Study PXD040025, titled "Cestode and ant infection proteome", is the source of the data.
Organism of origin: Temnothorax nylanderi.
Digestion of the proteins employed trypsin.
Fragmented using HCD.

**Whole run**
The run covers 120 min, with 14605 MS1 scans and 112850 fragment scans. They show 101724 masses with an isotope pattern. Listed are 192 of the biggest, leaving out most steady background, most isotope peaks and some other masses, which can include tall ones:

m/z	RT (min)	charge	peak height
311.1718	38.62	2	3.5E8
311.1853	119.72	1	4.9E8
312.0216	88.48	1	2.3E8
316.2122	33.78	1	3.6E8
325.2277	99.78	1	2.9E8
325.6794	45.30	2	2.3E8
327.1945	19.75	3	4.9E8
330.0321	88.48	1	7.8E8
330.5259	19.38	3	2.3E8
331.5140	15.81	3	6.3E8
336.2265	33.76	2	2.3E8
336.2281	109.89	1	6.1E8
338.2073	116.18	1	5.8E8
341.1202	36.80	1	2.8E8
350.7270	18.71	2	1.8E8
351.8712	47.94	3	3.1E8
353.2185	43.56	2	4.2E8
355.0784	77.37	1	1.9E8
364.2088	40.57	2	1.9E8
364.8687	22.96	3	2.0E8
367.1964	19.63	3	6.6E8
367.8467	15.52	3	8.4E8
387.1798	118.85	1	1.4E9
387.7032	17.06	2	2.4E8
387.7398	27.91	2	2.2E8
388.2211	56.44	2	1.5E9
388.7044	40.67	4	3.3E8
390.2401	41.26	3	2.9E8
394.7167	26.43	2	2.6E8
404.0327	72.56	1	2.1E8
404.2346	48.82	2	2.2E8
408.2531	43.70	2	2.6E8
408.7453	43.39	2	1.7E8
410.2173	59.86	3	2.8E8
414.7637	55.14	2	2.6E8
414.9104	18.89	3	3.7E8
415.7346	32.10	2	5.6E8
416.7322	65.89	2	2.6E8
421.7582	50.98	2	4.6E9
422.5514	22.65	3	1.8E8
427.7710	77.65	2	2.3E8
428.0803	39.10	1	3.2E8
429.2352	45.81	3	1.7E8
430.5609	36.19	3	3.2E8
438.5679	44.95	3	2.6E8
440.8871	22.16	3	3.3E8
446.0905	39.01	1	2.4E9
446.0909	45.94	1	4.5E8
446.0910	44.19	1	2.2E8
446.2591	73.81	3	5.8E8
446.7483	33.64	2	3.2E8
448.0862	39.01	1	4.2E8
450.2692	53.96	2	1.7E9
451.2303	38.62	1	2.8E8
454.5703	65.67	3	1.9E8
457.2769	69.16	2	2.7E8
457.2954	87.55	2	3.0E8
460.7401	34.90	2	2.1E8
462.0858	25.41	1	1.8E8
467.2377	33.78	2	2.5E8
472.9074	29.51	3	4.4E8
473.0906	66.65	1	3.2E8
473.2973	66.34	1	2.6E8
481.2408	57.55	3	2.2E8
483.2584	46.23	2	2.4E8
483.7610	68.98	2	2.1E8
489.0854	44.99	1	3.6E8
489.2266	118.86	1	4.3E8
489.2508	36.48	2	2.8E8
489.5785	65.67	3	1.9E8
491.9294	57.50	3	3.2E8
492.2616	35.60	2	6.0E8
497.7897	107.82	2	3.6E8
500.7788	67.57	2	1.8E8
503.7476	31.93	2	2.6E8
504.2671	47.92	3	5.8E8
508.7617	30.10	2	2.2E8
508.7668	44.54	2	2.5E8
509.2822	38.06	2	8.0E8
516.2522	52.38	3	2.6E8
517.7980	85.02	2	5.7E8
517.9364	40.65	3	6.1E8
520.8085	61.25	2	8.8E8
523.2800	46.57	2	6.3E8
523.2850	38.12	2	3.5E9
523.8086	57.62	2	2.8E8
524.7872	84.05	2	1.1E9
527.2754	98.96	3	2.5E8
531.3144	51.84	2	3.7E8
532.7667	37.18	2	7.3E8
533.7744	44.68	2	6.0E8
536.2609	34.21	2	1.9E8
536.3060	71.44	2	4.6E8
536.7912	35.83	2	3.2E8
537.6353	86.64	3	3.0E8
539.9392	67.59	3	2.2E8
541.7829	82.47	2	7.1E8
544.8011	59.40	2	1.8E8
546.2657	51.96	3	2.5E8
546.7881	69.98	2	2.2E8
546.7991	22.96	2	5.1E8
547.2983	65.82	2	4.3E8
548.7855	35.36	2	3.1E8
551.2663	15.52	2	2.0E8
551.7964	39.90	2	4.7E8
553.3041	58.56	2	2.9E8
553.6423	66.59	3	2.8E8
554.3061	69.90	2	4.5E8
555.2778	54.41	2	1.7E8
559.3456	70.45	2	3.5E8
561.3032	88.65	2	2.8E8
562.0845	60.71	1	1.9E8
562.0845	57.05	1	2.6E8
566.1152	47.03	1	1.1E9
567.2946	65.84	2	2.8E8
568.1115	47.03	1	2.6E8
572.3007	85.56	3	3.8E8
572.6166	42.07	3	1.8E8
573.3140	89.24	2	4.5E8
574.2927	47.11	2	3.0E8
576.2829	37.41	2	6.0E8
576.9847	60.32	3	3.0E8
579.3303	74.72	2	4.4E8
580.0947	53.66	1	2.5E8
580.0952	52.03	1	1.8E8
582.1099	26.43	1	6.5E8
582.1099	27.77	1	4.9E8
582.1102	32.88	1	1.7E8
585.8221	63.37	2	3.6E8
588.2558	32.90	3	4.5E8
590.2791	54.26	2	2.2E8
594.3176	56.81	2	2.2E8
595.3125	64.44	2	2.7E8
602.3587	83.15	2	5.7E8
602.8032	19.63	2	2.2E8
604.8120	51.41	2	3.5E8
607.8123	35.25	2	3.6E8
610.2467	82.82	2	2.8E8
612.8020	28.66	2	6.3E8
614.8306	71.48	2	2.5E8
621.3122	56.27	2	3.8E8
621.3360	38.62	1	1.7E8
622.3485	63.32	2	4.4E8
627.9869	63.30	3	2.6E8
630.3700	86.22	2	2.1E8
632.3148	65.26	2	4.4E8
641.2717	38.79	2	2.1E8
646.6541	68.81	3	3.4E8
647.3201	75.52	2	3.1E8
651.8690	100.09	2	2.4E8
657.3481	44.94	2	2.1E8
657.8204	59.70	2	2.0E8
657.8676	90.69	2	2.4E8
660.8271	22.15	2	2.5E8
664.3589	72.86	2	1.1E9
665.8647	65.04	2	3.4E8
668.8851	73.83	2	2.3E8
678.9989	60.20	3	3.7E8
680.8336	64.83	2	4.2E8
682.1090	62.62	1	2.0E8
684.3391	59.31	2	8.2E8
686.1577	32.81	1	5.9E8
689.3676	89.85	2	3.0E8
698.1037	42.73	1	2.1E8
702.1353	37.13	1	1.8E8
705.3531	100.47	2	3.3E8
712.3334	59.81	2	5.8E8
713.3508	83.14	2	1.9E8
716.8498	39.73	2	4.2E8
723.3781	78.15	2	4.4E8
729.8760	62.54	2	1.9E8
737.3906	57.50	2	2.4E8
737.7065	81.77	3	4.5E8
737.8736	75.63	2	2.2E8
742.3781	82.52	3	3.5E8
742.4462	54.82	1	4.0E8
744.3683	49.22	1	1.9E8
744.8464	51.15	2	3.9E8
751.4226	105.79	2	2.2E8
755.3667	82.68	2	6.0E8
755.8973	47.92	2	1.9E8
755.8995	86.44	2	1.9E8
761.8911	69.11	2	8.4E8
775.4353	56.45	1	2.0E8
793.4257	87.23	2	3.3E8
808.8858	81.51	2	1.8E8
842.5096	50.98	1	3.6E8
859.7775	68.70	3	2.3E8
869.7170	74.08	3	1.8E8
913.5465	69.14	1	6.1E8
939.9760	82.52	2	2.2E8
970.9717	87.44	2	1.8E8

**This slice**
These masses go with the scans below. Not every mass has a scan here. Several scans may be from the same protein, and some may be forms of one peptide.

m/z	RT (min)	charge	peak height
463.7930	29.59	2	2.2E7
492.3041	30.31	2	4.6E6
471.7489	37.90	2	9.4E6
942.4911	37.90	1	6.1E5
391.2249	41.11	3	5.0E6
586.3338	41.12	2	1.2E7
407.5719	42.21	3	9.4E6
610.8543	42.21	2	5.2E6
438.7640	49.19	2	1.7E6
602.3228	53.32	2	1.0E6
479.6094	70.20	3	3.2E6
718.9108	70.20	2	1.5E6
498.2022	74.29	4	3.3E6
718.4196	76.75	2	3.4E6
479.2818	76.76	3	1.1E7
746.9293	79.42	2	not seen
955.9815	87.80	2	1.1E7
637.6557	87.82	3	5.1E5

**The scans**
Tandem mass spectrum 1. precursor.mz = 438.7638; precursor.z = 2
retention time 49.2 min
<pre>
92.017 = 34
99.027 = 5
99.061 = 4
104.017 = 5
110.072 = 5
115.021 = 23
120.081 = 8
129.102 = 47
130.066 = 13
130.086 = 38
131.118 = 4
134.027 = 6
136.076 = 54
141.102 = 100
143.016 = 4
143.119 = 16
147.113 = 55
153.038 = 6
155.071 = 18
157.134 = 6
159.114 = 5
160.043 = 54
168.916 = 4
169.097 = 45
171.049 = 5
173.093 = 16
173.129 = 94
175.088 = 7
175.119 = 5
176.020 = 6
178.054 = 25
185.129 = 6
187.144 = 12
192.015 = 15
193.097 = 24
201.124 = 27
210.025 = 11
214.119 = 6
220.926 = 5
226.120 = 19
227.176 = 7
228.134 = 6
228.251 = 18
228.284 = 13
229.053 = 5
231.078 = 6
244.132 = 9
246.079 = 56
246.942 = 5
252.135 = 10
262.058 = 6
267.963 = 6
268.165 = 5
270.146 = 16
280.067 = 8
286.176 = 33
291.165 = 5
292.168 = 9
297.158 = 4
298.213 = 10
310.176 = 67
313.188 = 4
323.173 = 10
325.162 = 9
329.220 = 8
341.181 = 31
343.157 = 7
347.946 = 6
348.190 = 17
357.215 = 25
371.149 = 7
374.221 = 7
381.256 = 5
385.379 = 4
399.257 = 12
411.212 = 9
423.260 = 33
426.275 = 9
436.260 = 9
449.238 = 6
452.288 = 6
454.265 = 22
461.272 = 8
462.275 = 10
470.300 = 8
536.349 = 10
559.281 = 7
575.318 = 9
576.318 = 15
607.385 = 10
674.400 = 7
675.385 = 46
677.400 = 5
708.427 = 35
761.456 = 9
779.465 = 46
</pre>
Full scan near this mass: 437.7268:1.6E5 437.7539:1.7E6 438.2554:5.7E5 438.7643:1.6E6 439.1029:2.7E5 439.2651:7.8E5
Plausible peptides:
#1 PATAILYK [very strong, 99%]
Protein: transketolase (LOC112468349, A0A6J1RE63, Temnothorax curvispinosus)
Assigned peaks:
ion	m/z
y1-H2O	129.102
y1-NH3	130.086
immonium Y	136.076
a2	141.102
y1	147.113
b2	169.097
b3-H2O	252.135
internal TAI-H2O	268.165
b3	270.146
internal TAI	286.176
y2-H2O	292.168
internal AIL	298.213
y2	310.176
a4	313.188
b4-H2O	323.173
b4	341.181
internal ATAI	357.215
internal TAIL	399.257
y3	423.260
b5-H2O	436.260
b5	454.265
internal AILY	461.272
y4	536.349
y5	607.385
y6	708.427
y7-H2O	761.456
y7	779.465

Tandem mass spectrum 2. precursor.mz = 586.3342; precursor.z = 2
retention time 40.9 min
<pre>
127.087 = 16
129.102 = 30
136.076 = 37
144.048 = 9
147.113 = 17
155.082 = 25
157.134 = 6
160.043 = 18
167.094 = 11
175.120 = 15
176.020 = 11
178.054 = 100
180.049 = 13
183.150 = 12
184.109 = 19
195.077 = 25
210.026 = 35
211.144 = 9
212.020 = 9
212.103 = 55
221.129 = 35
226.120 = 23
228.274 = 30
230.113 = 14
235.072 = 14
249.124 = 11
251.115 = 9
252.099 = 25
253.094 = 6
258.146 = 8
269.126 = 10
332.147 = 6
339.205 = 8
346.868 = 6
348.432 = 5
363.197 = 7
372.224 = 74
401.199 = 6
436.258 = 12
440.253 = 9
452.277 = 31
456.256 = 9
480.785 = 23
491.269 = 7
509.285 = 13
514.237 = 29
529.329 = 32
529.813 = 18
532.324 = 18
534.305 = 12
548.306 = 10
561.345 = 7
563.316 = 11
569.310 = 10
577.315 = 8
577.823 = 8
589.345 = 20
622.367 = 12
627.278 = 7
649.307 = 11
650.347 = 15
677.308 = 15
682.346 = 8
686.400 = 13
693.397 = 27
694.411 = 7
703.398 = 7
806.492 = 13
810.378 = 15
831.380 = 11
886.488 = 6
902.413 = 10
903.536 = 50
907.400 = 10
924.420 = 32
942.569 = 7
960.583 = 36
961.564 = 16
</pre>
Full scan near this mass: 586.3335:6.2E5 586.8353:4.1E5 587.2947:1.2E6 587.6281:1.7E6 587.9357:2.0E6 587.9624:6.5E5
Plausible peptides:
#1 NPGPLALHPQK [very strong, 99%]
Protein: transketolase (LOC112468349, A0A6J1RE63, Temnothorax curvispinosus)
Assigned peaks:
ion	m/z
y1-H2O	129.102
y1	147.113
a2	184.109
b2-NH3	195.077
b2	212.103
b3-H2O	251.115
b3-NH3	252.099
y2-NH3	258.146
b3	269.126
internal GPLA	339.205
y3	372.224
internal PGPLA	436.258
y8 2+	452.277
y9 2+	480.785
y4	509.285
internal PLALH	532.324
precursor-NH3 2+	577.823
y5	622.367
y6	693.397
y7	806.492
y8	903.536

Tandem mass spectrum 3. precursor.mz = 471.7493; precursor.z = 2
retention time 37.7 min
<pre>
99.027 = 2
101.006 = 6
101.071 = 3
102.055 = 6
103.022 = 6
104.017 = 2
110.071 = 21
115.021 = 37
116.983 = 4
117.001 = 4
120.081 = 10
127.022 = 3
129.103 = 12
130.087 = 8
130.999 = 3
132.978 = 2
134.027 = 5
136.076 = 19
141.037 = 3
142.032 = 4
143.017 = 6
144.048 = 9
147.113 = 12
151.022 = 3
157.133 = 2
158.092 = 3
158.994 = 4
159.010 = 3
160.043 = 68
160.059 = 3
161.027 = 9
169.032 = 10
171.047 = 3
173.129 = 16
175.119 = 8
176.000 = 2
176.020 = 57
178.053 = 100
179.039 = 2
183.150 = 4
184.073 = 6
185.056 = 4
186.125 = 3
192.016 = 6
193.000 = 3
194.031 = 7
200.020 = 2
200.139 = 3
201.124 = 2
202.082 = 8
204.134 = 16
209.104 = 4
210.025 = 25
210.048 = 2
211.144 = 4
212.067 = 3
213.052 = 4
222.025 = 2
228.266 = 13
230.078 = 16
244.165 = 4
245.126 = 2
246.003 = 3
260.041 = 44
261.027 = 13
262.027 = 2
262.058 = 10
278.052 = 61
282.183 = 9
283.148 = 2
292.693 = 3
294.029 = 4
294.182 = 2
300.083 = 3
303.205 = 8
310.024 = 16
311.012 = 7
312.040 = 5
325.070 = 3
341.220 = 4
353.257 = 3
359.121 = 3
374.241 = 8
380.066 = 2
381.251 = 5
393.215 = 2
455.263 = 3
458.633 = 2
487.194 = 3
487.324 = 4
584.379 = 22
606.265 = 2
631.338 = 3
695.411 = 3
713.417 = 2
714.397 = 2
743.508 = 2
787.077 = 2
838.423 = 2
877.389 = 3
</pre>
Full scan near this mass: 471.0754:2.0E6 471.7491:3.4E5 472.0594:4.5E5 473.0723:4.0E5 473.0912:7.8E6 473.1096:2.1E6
Plausible peptides:
#1 NDEPLAVGK [strong, 90%]
Protein: transketolase (LOC112468349, A0A6J1RE63, Temnothorax curvispinosus)
Assigned peaks:
ion	m/z
immonium E	102.055
y1-H2O	129.103
y1-NH3	130.087
y1	147.113
y2-H2O	186.125
a2	202.082
y2	204.134
b2-H2O	212.067
b2-NH3	213.052
b2	230.078
y5 2+	244.165
y6 2+	292.693
y3	303.205
b3	359.121
y4	374.241
y5	487.324
y6	584.379
y7-H2O	695.411
y7	713.417

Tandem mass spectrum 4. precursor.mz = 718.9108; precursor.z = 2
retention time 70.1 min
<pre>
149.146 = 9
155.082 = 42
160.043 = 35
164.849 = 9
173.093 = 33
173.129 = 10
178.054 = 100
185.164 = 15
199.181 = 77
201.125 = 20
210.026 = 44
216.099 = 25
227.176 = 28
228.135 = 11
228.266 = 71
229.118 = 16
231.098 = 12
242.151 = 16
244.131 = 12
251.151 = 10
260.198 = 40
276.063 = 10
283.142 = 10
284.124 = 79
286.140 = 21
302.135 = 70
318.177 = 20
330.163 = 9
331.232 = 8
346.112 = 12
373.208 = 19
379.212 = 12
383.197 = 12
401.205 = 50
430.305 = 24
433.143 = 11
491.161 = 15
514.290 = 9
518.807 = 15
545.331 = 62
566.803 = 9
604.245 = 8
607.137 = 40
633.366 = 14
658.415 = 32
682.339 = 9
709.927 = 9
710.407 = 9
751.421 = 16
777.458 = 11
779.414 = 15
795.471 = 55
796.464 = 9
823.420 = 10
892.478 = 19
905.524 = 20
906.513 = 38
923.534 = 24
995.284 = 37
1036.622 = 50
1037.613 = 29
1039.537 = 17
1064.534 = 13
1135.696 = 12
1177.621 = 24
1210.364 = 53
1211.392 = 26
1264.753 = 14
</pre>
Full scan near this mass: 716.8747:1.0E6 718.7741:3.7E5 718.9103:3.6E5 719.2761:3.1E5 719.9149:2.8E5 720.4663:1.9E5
Plausible peptides:
#1 ATEVIQHLN(deam)GLLK [very strong, 99%]
Protein: transketolase (LOC112468349, A0A6J1RE63, Temnothorax curvispinosus)
Assigned peaks:
ion	m/z
b2-H2O	155.082
b2	173.093
internal LL-CO	199.181
internal EV-CO	201.125
internal LL	227.176
internal EV	229.118
internal TE	231.098
internal IQ	242.151
internal HL	251.151
y2	260.198
b3-H2O	284.124
internal LN(deam)G	286.140
b3	302.135
a4	373.208
internal IQH	379.212
b4-H2O	383.197
b4	401.205
y4	430.305
b5	514.290
y9 2+	518.807
y5	545.331
y6	658.415
precursor-NH3 2+	710.407
b7	779.414
y7	795.471
y8-NH3	906.513
y8	923.534
y9	1036.622
b10	1064.534
y10	1135.696
b11	1177.621

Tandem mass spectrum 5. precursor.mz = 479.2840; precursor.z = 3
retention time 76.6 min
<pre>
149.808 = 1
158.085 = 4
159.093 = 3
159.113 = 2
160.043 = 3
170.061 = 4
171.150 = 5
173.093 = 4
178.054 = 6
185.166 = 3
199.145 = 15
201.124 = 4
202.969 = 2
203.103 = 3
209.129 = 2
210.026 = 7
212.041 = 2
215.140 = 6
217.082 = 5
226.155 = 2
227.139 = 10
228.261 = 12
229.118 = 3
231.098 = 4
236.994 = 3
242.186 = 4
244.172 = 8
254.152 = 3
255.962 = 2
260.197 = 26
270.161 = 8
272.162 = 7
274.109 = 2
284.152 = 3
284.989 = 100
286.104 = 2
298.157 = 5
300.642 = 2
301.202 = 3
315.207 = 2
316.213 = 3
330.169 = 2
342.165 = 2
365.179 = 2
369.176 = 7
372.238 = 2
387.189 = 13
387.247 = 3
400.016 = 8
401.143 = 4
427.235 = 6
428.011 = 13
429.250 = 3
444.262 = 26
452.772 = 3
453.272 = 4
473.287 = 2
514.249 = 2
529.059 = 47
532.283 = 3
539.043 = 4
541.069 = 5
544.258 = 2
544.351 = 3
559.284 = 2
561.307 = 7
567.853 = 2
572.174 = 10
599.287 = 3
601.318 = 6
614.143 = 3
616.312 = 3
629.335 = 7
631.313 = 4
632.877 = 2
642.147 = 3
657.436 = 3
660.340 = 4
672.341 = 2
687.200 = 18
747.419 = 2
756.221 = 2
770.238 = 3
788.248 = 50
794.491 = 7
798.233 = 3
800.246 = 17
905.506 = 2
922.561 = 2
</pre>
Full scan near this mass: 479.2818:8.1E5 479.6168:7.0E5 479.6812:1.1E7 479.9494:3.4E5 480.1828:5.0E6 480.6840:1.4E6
Compared with scan 4, this peptide measures about 0.98 Da lighter. Shared peaks include that scan's b2 and y2. Moved by the same mass: that scan's y5 to 544.351, y6 to 657.436, y7 to 794.491, y8 to 922.561.
Plausible peptides:
#1 ATEVIQHLNGLLK [strong, 90%]
Protein: transketolase (LOC112468349, A0A6J1RE63, Temnothorax curvispinosus)
Assigned peaks:
ion	m/z
b2	173.093
y2-H2O	242.186
y2	260.197
y8-NH3 2+	453.272
b10 2+	532.283
y5	544.351
y10 2+	567.853
y6	657.436
y7	794.491
y8-NH3	905.506
y8	922.561

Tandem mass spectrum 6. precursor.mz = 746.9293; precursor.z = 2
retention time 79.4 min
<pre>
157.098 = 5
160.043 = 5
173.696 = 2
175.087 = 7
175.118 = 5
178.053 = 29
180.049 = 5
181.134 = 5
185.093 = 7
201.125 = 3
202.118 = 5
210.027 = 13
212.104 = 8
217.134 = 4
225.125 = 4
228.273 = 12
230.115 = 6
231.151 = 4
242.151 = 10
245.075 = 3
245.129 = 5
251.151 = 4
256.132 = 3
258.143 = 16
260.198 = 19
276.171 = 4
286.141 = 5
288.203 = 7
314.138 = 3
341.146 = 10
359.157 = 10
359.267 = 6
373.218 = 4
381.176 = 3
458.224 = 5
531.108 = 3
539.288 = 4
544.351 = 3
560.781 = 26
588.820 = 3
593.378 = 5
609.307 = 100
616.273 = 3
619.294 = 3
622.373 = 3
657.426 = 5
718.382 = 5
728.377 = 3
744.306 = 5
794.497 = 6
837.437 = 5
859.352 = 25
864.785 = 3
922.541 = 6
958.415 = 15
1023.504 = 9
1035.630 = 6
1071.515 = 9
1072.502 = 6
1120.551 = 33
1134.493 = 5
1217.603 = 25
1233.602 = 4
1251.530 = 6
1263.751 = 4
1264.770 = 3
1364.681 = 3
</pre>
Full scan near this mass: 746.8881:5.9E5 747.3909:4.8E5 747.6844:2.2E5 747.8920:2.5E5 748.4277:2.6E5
Against scan 5, the neutral mass is about 57.01 Da heavier. Shared peaks include scan 5's y2, y5, y6, y7 and y8. Shifted by that mass, divided by the ion's charge: that scan's b10 2+ to 560.781.
Plausible peptides:
#1 (cam)-ATEVIQHLNGLLK [moderate, 75%]
Protein: transketolase (LOC112468349, A0A6J1RE63, Temnothorax curvispinosus), if the peptide is right
Assigned peaks:
ion	m/z
a2	202.118
b2-H2O	212.104
b2	230.115
y2	260.198
b3-H2O	341.146
b3	359.157
b4	458.224
y5	544.351
b10 2+	560.781
y6	657.426
y7	794.497
y8	922.541
y9	1035.630
y11	1263.751

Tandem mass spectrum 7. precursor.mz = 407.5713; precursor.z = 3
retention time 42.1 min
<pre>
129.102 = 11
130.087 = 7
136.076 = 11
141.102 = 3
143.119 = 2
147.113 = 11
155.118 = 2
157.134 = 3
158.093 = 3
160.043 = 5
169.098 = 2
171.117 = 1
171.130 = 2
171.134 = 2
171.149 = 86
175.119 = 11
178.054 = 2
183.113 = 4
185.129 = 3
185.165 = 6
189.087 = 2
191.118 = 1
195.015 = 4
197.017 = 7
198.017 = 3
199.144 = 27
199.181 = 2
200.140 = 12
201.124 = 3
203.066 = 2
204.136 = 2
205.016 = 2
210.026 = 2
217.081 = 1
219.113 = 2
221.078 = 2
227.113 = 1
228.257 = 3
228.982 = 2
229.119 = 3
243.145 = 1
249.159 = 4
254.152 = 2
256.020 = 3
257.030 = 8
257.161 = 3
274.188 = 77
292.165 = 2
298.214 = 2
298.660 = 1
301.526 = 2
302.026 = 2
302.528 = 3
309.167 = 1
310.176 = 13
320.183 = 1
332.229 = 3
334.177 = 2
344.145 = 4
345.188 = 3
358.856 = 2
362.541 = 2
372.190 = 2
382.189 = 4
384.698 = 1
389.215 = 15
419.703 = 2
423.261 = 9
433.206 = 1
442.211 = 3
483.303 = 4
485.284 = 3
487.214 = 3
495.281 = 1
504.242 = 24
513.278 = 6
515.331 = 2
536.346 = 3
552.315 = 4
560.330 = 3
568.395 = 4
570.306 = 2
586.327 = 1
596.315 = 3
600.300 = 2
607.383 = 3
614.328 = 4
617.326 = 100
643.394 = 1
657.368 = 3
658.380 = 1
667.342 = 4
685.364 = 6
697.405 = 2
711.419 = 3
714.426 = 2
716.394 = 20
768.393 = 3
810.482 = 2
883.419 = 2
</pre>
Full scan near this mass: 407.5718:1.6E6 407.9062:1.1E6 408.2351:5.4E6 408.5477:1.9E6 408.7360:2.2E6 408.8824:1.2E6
Relative to scan 1, the neutral mass is about 344.18 Da heavier. Shared peaks include that scan's y1, y2, y3, y4 and y5. Shifted by that mass: scan 1's b2 to 513.278 (b5 here), b3 to 614.328 (b6 here), b4 to 685.364 (b7 here).
Plausible peptides:
#1 TSRPATAILYK [strong, 90%]
Protein: transketolase (LOC112468349, A0A6J1RE63, Temnothorax curvispinosus)
Assigned peaks:
ion	m/z
y1-H2O	129.102
y1-NH3	130.087
immonium Y	136.076
y1	147.113
b2	189.087
y2-H2O	292.165
b6-H2O 2+	298.660
y2	310.176
b7-H2O 2+	334.177
b3	345.188
y3	423.261
a5	485.284
b5	513.278
y4	536.346
y10 2+	560.330
a6	586.327
b6-H2O	596.315
y5	607.383
b6	614.328
a7	657.368
b7	685.364
Likely also present: VVIDDVR, 2+, precursor 408.23. Ions: y1 175.119, b2 199.144, y2 274.188, y3 389.215, y4 504.242, y5 617.326, y6 716.394

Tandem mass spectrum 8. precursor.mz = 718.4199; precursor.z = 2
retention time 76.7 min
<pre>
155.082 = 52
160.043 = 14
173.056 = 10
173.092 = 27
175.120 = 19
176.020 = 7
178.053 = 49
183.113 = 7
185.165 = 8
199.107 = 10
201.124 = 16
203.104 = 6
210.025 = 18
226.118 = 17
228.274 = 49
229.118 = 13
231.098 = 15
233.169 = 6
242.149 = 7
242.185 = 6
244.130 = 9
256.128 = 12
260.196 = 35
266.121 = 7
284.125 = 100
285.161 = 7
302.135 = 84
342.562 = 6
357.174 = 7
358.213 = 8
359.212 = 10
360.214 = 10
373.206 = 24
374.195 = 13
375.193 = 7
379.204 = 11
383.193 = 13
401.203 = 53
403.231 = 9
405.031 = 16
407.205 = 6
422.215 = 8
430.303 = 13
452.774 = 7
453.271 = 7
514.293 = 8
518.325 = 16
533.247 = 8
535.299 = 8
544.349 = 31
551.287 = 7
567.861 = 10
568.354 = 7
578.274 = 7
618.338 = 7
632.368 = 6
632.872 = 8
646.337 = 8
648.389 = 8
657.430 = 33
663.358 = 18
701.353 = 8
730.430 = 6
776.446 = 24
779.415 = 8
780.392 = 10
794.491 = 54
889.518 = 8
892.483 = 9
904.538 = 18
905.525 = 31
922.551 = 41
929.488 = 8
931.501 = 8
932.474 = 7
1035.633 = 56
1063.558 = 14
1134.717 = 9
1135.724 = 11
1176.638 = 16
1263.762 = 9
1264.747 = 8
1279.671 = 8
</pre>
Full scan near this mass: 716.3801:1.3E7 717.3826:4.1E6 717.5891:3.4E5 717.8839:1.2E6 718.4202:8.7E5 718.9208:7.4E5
Same neutral mass as scan 5, at another charge and at about the same time. Recurring here: that scan's b2, y2, y5, y6, y7, y8 and y10 2+.
Plausible peptides:
#1 ATEVIQHLNGLLK [very strong, 99%]
Protein: transketolase (LOC112468349, A0A6J1RE63, Temnothorax curvispinosus)
Assigned peaks:
ion	m/z
b2-H2O	155.082
b2	173.092
internal EV-CO	201.124
internal TE-CO	203.104
internal EV	229.118
internal TE	231.098
internal IQ	242.149
y2	260.196
b3-H2O	284.125
b3	302.135
a4	373.206
b4-H2O	383.193
b4	401.203
internal HLNG	422.215
y4	430.303
y8-NH3 2+	453.271
b5	514.293
y9 2+	518.325
y5	544.349
y10 2+	567.861
y11 2+	632.368
y11 2+ iso1	632.872
y6	657.430
b7	779.415
y7	794.491
b8	892.483
y8-NH3	905.525
y8	922.551
y9	1035.633
b10	1063.558
y10	1134.717
y10 iso1	1135.724
b11	1176.638
y11	1263.762

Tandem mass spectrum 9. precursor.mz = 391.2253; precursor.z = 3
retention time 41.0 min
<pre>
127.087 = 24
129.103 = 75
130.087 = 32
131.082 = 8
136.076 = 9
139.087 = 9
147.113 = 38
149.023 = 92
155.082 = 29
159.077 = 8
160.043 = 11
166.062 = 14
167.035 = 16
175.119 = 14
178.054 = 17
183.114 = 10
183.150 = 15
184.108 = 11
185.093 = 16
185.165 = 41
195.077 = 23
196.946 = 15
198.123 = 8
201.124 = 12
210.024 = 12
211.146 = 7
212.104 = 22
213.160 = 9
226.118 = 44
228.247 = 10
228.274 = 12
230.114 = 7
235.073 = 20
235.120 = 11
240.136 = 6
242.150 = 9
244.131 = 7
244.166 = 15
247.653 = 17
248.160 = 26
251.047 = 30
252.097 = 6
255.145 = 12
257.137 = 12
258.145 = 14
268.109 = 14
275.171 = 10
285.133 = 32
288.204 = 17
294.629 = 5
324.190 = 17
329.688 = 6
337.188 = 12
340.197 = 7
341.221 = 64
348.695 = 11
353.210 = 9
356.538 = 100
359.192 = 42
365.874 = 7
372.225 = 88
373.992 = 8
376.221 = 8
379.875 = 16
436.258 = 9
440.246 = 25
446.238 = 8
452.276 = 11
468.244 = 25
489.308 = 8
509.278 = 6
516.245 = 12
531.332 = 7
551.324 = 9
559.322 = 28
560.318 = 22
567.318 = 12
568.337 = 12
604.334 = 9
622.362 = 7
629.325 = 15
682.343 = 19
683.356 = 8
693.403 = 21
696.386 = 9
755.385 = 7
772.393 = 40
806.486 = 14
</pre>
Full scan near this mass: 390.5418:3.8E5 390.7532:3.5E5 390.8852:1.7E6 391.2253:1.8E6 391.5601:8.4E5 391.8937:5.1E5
Same neutral mass as scan 2, in a different charge state and at about the same time. The peaks in common include scan 2's b2, y1, y3, y4, y5, y6, y7 and y8 2+.
Plausible peptides:
#1 NPGPLALHPQK [very strong, 99%]
Protein: transketolase (LOC112468349, A0A6J1RE63, Temnothorax curvispinosus)
Assigned peaks:
ion	m/z
y1-H2O	129.103
y1-NH3	130.087
y1	147.113
a2	184.108
b2-NH3	195.077
b2	212.104
b3-NH3	252.097
y4 2+	255.145
y2-NH3	258.145
y2	275.171
y10 3+	353.210
y3	372.225
internal PGPLA	436.258
b9-H2O 2+	440.246
y8 2+	452.276
y4	509.278
y5	622.362
y6	693.403
y7	806.486

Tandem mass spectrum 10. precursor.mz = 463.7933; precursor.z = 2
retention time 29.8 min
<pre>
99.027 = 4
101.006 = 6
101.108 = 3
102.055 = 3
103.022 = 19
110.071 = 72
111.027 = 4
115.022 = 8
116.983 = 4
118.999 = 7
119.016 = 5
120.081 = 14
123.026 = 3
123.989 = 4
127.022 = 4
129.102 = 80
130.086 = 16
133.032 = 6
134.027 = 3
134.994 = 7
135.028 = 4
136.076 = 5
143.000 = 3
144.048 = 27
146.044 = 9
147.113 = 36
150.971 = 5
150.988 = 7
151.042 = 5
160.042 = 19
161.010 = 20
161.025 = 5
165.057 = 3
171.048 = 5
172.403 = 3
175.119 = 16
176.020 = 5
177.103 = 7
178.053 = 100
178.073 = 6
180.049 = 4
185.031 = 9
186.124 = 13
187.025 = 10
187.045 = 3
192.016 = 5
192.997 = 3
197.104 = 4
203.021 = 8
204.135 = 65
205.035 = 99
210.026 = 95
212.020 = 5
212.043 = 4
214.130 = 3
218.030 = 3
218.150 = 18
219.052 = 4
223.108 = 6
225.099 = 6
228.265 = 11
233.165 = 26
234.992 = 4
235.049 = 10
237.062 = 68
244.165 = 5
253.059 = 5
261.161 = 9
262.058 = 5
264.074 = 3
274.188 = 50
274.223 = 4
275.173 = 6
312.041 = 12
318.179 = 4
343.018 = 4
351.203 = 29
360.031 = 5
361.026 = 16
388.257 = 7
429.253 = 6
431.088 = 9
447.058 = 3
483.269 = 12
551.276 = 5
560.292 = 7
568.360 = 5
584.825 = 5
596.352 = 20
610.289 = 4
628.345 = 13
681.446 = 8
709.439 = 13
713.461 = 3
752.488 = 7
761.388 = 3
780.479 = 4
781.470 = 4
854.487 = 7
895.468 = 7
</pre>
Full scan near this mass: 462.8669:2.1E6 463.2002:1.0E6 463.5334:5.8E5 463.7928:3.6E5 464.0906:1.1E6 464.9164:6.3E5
Plausible peptides:
#1 GRPTAILAK [strong, 90%]
Protein: transketolase (LOC112468349, A0A6J1RE63, Temnothorax curvispinosus)
Assigned peaks:
ion	m/z
immonium K	101.108
y1-H2O	129.102
y1-NH3	130.086
y1	147.113
b2-NH3	197.104
b2	214.130
y2	218.150
b5	483.269
a6	568.360
b6	596.352
a7	681.446
b7	709.439
y7	713.461
b8	780.479

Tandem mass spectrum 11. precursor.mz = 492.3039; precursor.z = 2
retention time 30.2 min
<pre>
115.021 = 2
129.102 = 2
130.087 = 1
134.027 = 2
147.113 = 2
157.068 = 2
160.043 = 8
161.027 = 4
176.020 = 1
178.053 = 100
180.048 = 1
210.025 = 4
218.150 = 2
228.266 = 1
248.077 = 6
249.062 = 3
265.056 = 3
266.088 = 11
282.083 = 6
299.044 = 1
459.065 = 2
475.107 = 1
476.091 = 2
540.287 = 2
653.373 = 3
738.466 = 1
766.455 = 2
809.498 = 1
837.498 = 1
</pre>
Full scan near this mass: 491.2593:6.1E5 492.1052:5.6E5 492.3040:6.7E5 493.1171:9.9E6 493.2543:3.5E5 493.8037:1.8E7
Plausible peptides: not identified

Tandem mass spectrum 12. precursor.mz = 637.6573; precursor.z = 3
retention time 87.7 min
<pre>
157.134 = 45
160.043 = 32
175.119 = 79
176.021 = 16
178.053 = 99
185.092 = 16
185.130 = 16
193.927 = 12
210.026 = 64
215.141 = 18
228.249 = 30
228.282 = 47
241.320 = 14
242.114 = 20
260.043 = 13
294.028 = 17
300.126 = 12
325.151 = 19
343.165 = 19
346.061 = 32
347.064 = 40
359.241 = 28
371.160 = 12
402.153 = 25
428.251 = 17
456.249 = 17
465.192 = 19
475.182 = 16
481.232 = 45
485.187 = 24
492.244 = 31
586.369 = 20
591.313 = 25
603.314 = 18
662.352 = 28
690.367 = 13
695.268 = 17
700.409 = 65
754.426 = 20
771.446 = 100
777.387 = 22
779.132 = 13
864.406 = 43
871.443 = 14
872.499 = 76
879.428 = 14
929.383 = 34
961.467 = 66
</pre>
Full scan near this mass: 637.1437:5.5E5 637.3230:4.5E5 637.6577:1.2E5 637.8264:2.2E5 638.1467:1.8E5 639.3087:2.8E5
Plausible peptides:
#1 AIPGSTIFYPSDAVSTER [strong, 90%]
Protein: transketolase (LOC112468349, A0A6J1RE63, Temnothorax curvispinosus)
Assigned peaks:
ion	m/z
a2	157.134
y1	175.119
b2	185.130
internal PGS	242.114
internal PGST	343.165
internal PSDA	371.160
internal PGSTI	456.249
y9 2+	481.232
y4	492.244
y5	591.313
internal PGSTIF	603.314
y6	662.352
y7	777.387
y8	864.406
y9	961.467

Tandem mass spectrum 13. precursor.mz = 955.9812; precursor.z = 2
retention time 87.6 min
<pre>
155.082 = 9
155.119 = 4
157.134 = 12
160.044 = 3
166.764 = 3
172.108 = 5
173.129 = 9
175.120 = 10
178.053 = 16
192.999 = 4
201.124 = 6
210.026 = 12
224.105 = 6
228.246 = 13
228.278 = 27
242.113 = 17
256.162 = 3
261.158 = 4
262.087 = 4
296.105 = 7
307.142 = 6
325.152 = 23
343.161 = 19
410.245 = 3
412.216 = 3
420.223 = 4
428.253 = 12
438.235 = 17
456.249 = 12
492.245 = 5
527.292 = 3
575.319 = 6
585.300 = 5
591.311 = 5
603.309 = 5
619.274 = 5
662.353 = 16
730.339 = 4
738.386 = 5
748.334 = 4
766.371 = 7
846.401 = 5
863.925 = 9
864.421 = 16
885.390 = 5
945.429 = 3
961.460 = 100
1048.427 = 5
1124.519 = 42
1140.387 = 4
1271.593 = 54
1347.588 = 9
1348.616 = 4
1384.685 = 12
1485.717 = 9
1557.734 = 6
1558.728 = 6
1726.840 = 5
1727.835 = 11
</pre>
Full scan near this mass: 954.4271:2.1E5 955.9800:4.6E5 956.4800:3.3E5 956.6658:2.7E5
The same neutral mass as scan 12, at another charge and at about the same time. Shared peaks include that scan's y1, y4, y5, y6, y8 and y9.
Plausible peptides:
#1 AIPGSTIFYPSDAVSTER [very strong, 99%]
Protein: transketolase (LOC112468349, A0A6J1RE63, Temnothorax curvispinosus)
Assigned peaks:
ion	m/z
internal PG	155.082
a2	157.134
y1	175.120
internal PGS-H2O	224.105
internal PGS	242.113
internal PGST	343.161
internal PGSTI	456.249
y4	492.245
b6	527.292
y5	591.311
y6	662.353
y8-H2O	846.401
y16 2+	863.925
y8	864.421
y9	961.460
y10	1124.519
y11	1271.593
y12	1384.685
y13	1485.717
y16	1726.840

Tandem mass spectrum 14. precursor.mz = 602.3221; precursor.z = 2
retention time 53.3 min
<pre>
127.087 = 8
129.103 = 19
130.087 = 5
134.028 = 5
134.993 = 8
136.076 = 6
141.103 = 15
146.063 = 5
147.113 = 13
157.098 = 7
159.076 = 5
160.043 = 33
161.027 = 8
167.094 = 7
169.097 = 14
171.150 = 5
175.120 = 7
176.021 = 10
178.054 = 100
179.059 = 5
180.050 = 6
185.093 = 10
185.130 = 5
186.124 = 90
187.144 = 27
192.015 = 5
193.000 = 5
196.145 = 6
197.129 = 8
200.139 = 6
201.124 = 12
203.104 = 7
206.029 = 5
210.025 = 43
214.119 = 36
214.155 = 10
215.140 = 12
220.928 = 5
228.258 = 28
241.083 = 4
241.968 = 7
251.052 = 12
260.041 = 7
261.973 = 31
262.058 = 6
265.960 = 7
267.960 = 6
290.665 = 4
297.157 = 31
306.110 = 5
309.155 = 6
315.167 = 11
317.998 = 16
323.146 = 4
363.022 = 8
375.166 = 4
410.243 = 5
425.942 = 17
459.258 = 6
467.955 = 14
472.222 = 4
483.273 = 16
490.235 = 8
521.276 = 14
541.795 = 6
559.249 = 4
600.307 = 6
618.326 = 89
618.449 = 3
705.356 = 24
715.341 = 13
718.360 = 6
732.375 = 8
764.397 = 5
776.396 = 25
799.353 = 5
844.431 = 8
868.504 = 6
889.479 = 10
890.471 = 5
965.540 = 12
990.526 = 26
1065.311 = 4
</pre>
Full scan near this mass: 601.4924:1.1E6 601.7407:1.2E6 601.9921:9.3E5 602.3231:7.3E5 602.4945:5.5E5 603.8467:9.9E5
Plausible peptides:
#1 NVTLASPPNYK [very strong, 99%]
Protein: transketolase (LOC112468349, A0A6J1RE63, Temnothorax curvispinosus)
Assigned peaks:
ion	m/z
y1-H2O	129.103
y1-NH3	130.087
immonium Y	136.076
y1	147.113
a2	186.124
b2	214.119
b3-H2O	297.157
internal PPN	309.155
b3	315.167
internal PNY	375.166
b4-H2O	410.243
internal PPNY	472.222
y4	521.276
y5	618.326
y6	705.356
y7	776.396
y8	889.479
y9	990.526

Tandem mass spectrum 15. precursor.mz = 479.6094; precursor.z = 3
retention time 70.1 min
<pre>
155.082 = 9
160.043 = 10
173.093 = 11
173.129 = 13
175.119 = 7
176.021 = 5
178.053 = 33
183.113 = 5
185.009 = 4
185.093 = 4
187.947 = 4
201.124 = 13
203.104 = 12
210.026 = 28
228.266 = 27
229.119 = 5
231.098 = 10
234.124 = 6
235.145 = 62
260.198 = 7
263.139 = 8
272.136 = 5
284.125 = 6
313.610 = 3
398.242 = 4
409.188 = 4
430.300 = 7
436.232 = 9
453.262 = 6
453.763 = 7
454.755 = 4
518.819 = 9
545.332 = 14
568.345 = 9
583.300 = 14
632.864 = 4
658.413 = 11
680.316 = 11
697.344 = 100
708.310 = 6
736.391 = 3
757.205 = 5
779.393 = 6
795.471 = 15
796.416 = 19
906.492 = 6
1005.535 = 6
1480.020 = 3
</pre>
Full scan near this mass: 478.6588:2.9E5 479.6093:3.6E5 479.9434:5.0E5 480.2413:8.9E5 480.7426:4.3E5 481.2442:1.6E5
Same neutral mass as scan 4, in a different charge state and at about the same time. Recurring here: that scan's b2, y2, y4, y5, y6, y7 and y9 2+.
Plausible peptides:
#1 ATEVIQHLN(deam)GLLK [very strong, 99%]
Protein: transketolase (LOC112468349, A0A6J1RE63, Temnothorax curvispinosus)
Assigned peaks:
ion	m/z
b2-H2O	155.082
b2	173.093
y2	260.198
b3-H2O	284.125
y7 2+	398.242
y4	430.300
y8-NH3 2+	453.763
y9 2+	518.819
y5	545.332
y10 2+	568.345
y11 2+	632.864
y6	658.413
b7	779.393
y7	795.471
y8-NH3	906.492

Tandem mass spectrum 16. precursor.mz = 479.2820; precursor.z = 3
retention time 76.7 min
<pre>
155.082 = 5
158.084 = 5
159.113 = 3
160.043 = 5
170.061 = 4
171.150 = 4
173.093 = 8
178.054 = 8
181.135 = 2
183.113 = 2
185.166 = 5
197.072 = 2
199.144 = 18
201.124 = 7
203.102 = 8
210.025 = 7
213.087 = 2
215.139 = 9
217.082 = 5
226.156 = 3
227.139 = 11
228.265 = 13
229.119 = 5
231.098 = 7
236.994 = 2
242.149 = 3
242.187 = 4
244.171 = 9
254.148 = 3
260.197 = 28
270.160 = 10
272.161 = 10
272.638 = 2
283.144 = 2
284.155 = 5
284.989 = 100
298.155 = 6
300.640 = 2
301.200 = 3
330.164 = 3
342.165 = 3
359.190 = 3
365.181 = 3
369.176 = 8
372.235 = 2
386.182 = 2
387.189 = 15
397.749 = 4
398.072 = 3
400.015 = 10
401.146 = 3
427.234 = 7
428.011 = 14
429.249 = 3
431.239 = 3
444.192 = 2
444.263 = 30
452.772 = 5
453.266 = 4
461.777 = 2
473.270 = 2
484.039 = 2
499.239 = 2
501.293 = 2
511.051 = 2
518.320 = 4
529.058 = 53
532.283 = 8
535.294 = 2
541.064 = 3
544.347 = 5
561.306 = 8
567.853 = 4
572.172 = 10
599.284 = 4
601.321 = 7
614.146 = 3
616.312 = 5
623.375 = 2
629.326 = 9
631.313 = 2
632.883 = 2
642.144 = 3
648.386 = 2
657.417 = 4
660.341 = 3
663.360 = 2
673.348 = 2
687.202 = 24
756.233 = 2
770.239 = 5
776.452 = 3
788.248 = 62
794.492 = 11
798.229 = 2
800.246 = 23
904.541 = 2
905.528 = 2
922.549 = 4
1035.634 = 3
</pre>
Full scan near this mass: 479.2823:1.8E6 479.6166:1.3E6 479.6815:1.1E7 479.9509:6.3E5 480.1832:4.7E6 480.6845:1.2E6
The same neutral mass as scan 8, in a different charge state and at about the same time. The peaks in common include scan 8's b2, y2, y5, y7, y8, y9, y9 2+ and y10 2+.
Plausible peptides:
#1 ATEVIQHLNGLLK [strong, 90%]
Protein: transketolase (LOC112468349, A0A6J1RE63, Temnothorax curvispinosus)
Assigned peaks:
ion	m/z
b2-H2O	155.082
b2	173.093
y2-H2O	242.187
y2	260.197
y7 2+	397.749
y8-NH3 2+	453.266
y8 2+	461.777
y9 2+	518.320
b10 2+	532.283
y5	544.347
y10 2+	567.853
y11-H2O 2+	623.375
y7	794.492
y8-NH3	905.528
y8	922.549
y9	1035.634

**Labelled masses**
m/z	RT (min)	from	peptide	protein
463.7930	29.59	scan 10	GRPTAILAK	transketolase (A0A6J1RE63)
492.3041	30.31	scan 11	unknown	-
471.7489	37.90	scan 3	NDEPLAVGK	transketolase (A0A6J1RE63)
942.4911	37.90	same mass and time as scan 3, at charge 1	NDEPLAVGK	transketolase (A0A6J1RE63)
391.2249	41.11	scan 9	NPGPLALHPQK	transketolase (A0A6J1RE63)
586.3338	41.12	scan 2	NPGPLALHPQK	transketolase (A0A6J1RE63)
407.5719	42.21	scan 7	TSRPATAILYK	transketolase (A0A6J1RE63)
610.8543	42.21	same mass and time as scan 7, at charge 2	TSRPATAILYK	transketolase (A0A6J1RE63)
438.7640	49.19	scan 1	PATAILYK	transketolase (A0A6J1RE63)
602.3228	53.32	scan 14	NVTLASPPNYK	transketolase (A0A6J1RE63)
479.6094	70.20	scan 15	ATEVIQHLN(deam)GLLK	transketolase (A0A6J1RE63)
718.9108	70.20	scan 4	ATEVIQHLN(deam)GLLK	transketolase (A0A6J1RE63)
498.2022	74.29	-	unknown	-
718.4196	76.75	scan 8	ATEVIQHLNGLLK	transketolase (A0A6J1RE63)
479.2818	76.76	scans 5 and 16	ATEVIQHLNGLLK	transketolase (A0A6J1RE63)
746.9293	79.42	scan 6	(cam)-ATEVIQHLNGLLK (uncertain)	transketolase (A0A6J1RE63), if the peptide is right
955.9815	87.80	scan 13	AIPGSTIFYPSDAVSTER	transketolase (A0A6J1RE63)
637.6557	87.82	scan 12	AIPGSTIFYPSDAVSTER	transketolase (A0A6J1RE63)

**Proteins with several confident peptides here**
- Scans 1, 2, 3, 4, 5, 7, 8, 9, 10, 12, 13, 14, 15 and 16: 8 peptides of transketolase (LOC112468349, A0A6J1RE63, Temnothorax curvispinosus). These scans cover residues 231-239, 264-287, 300-310, 439-456 and 472-491 of its 622 residues. Scan 6 may belong here too.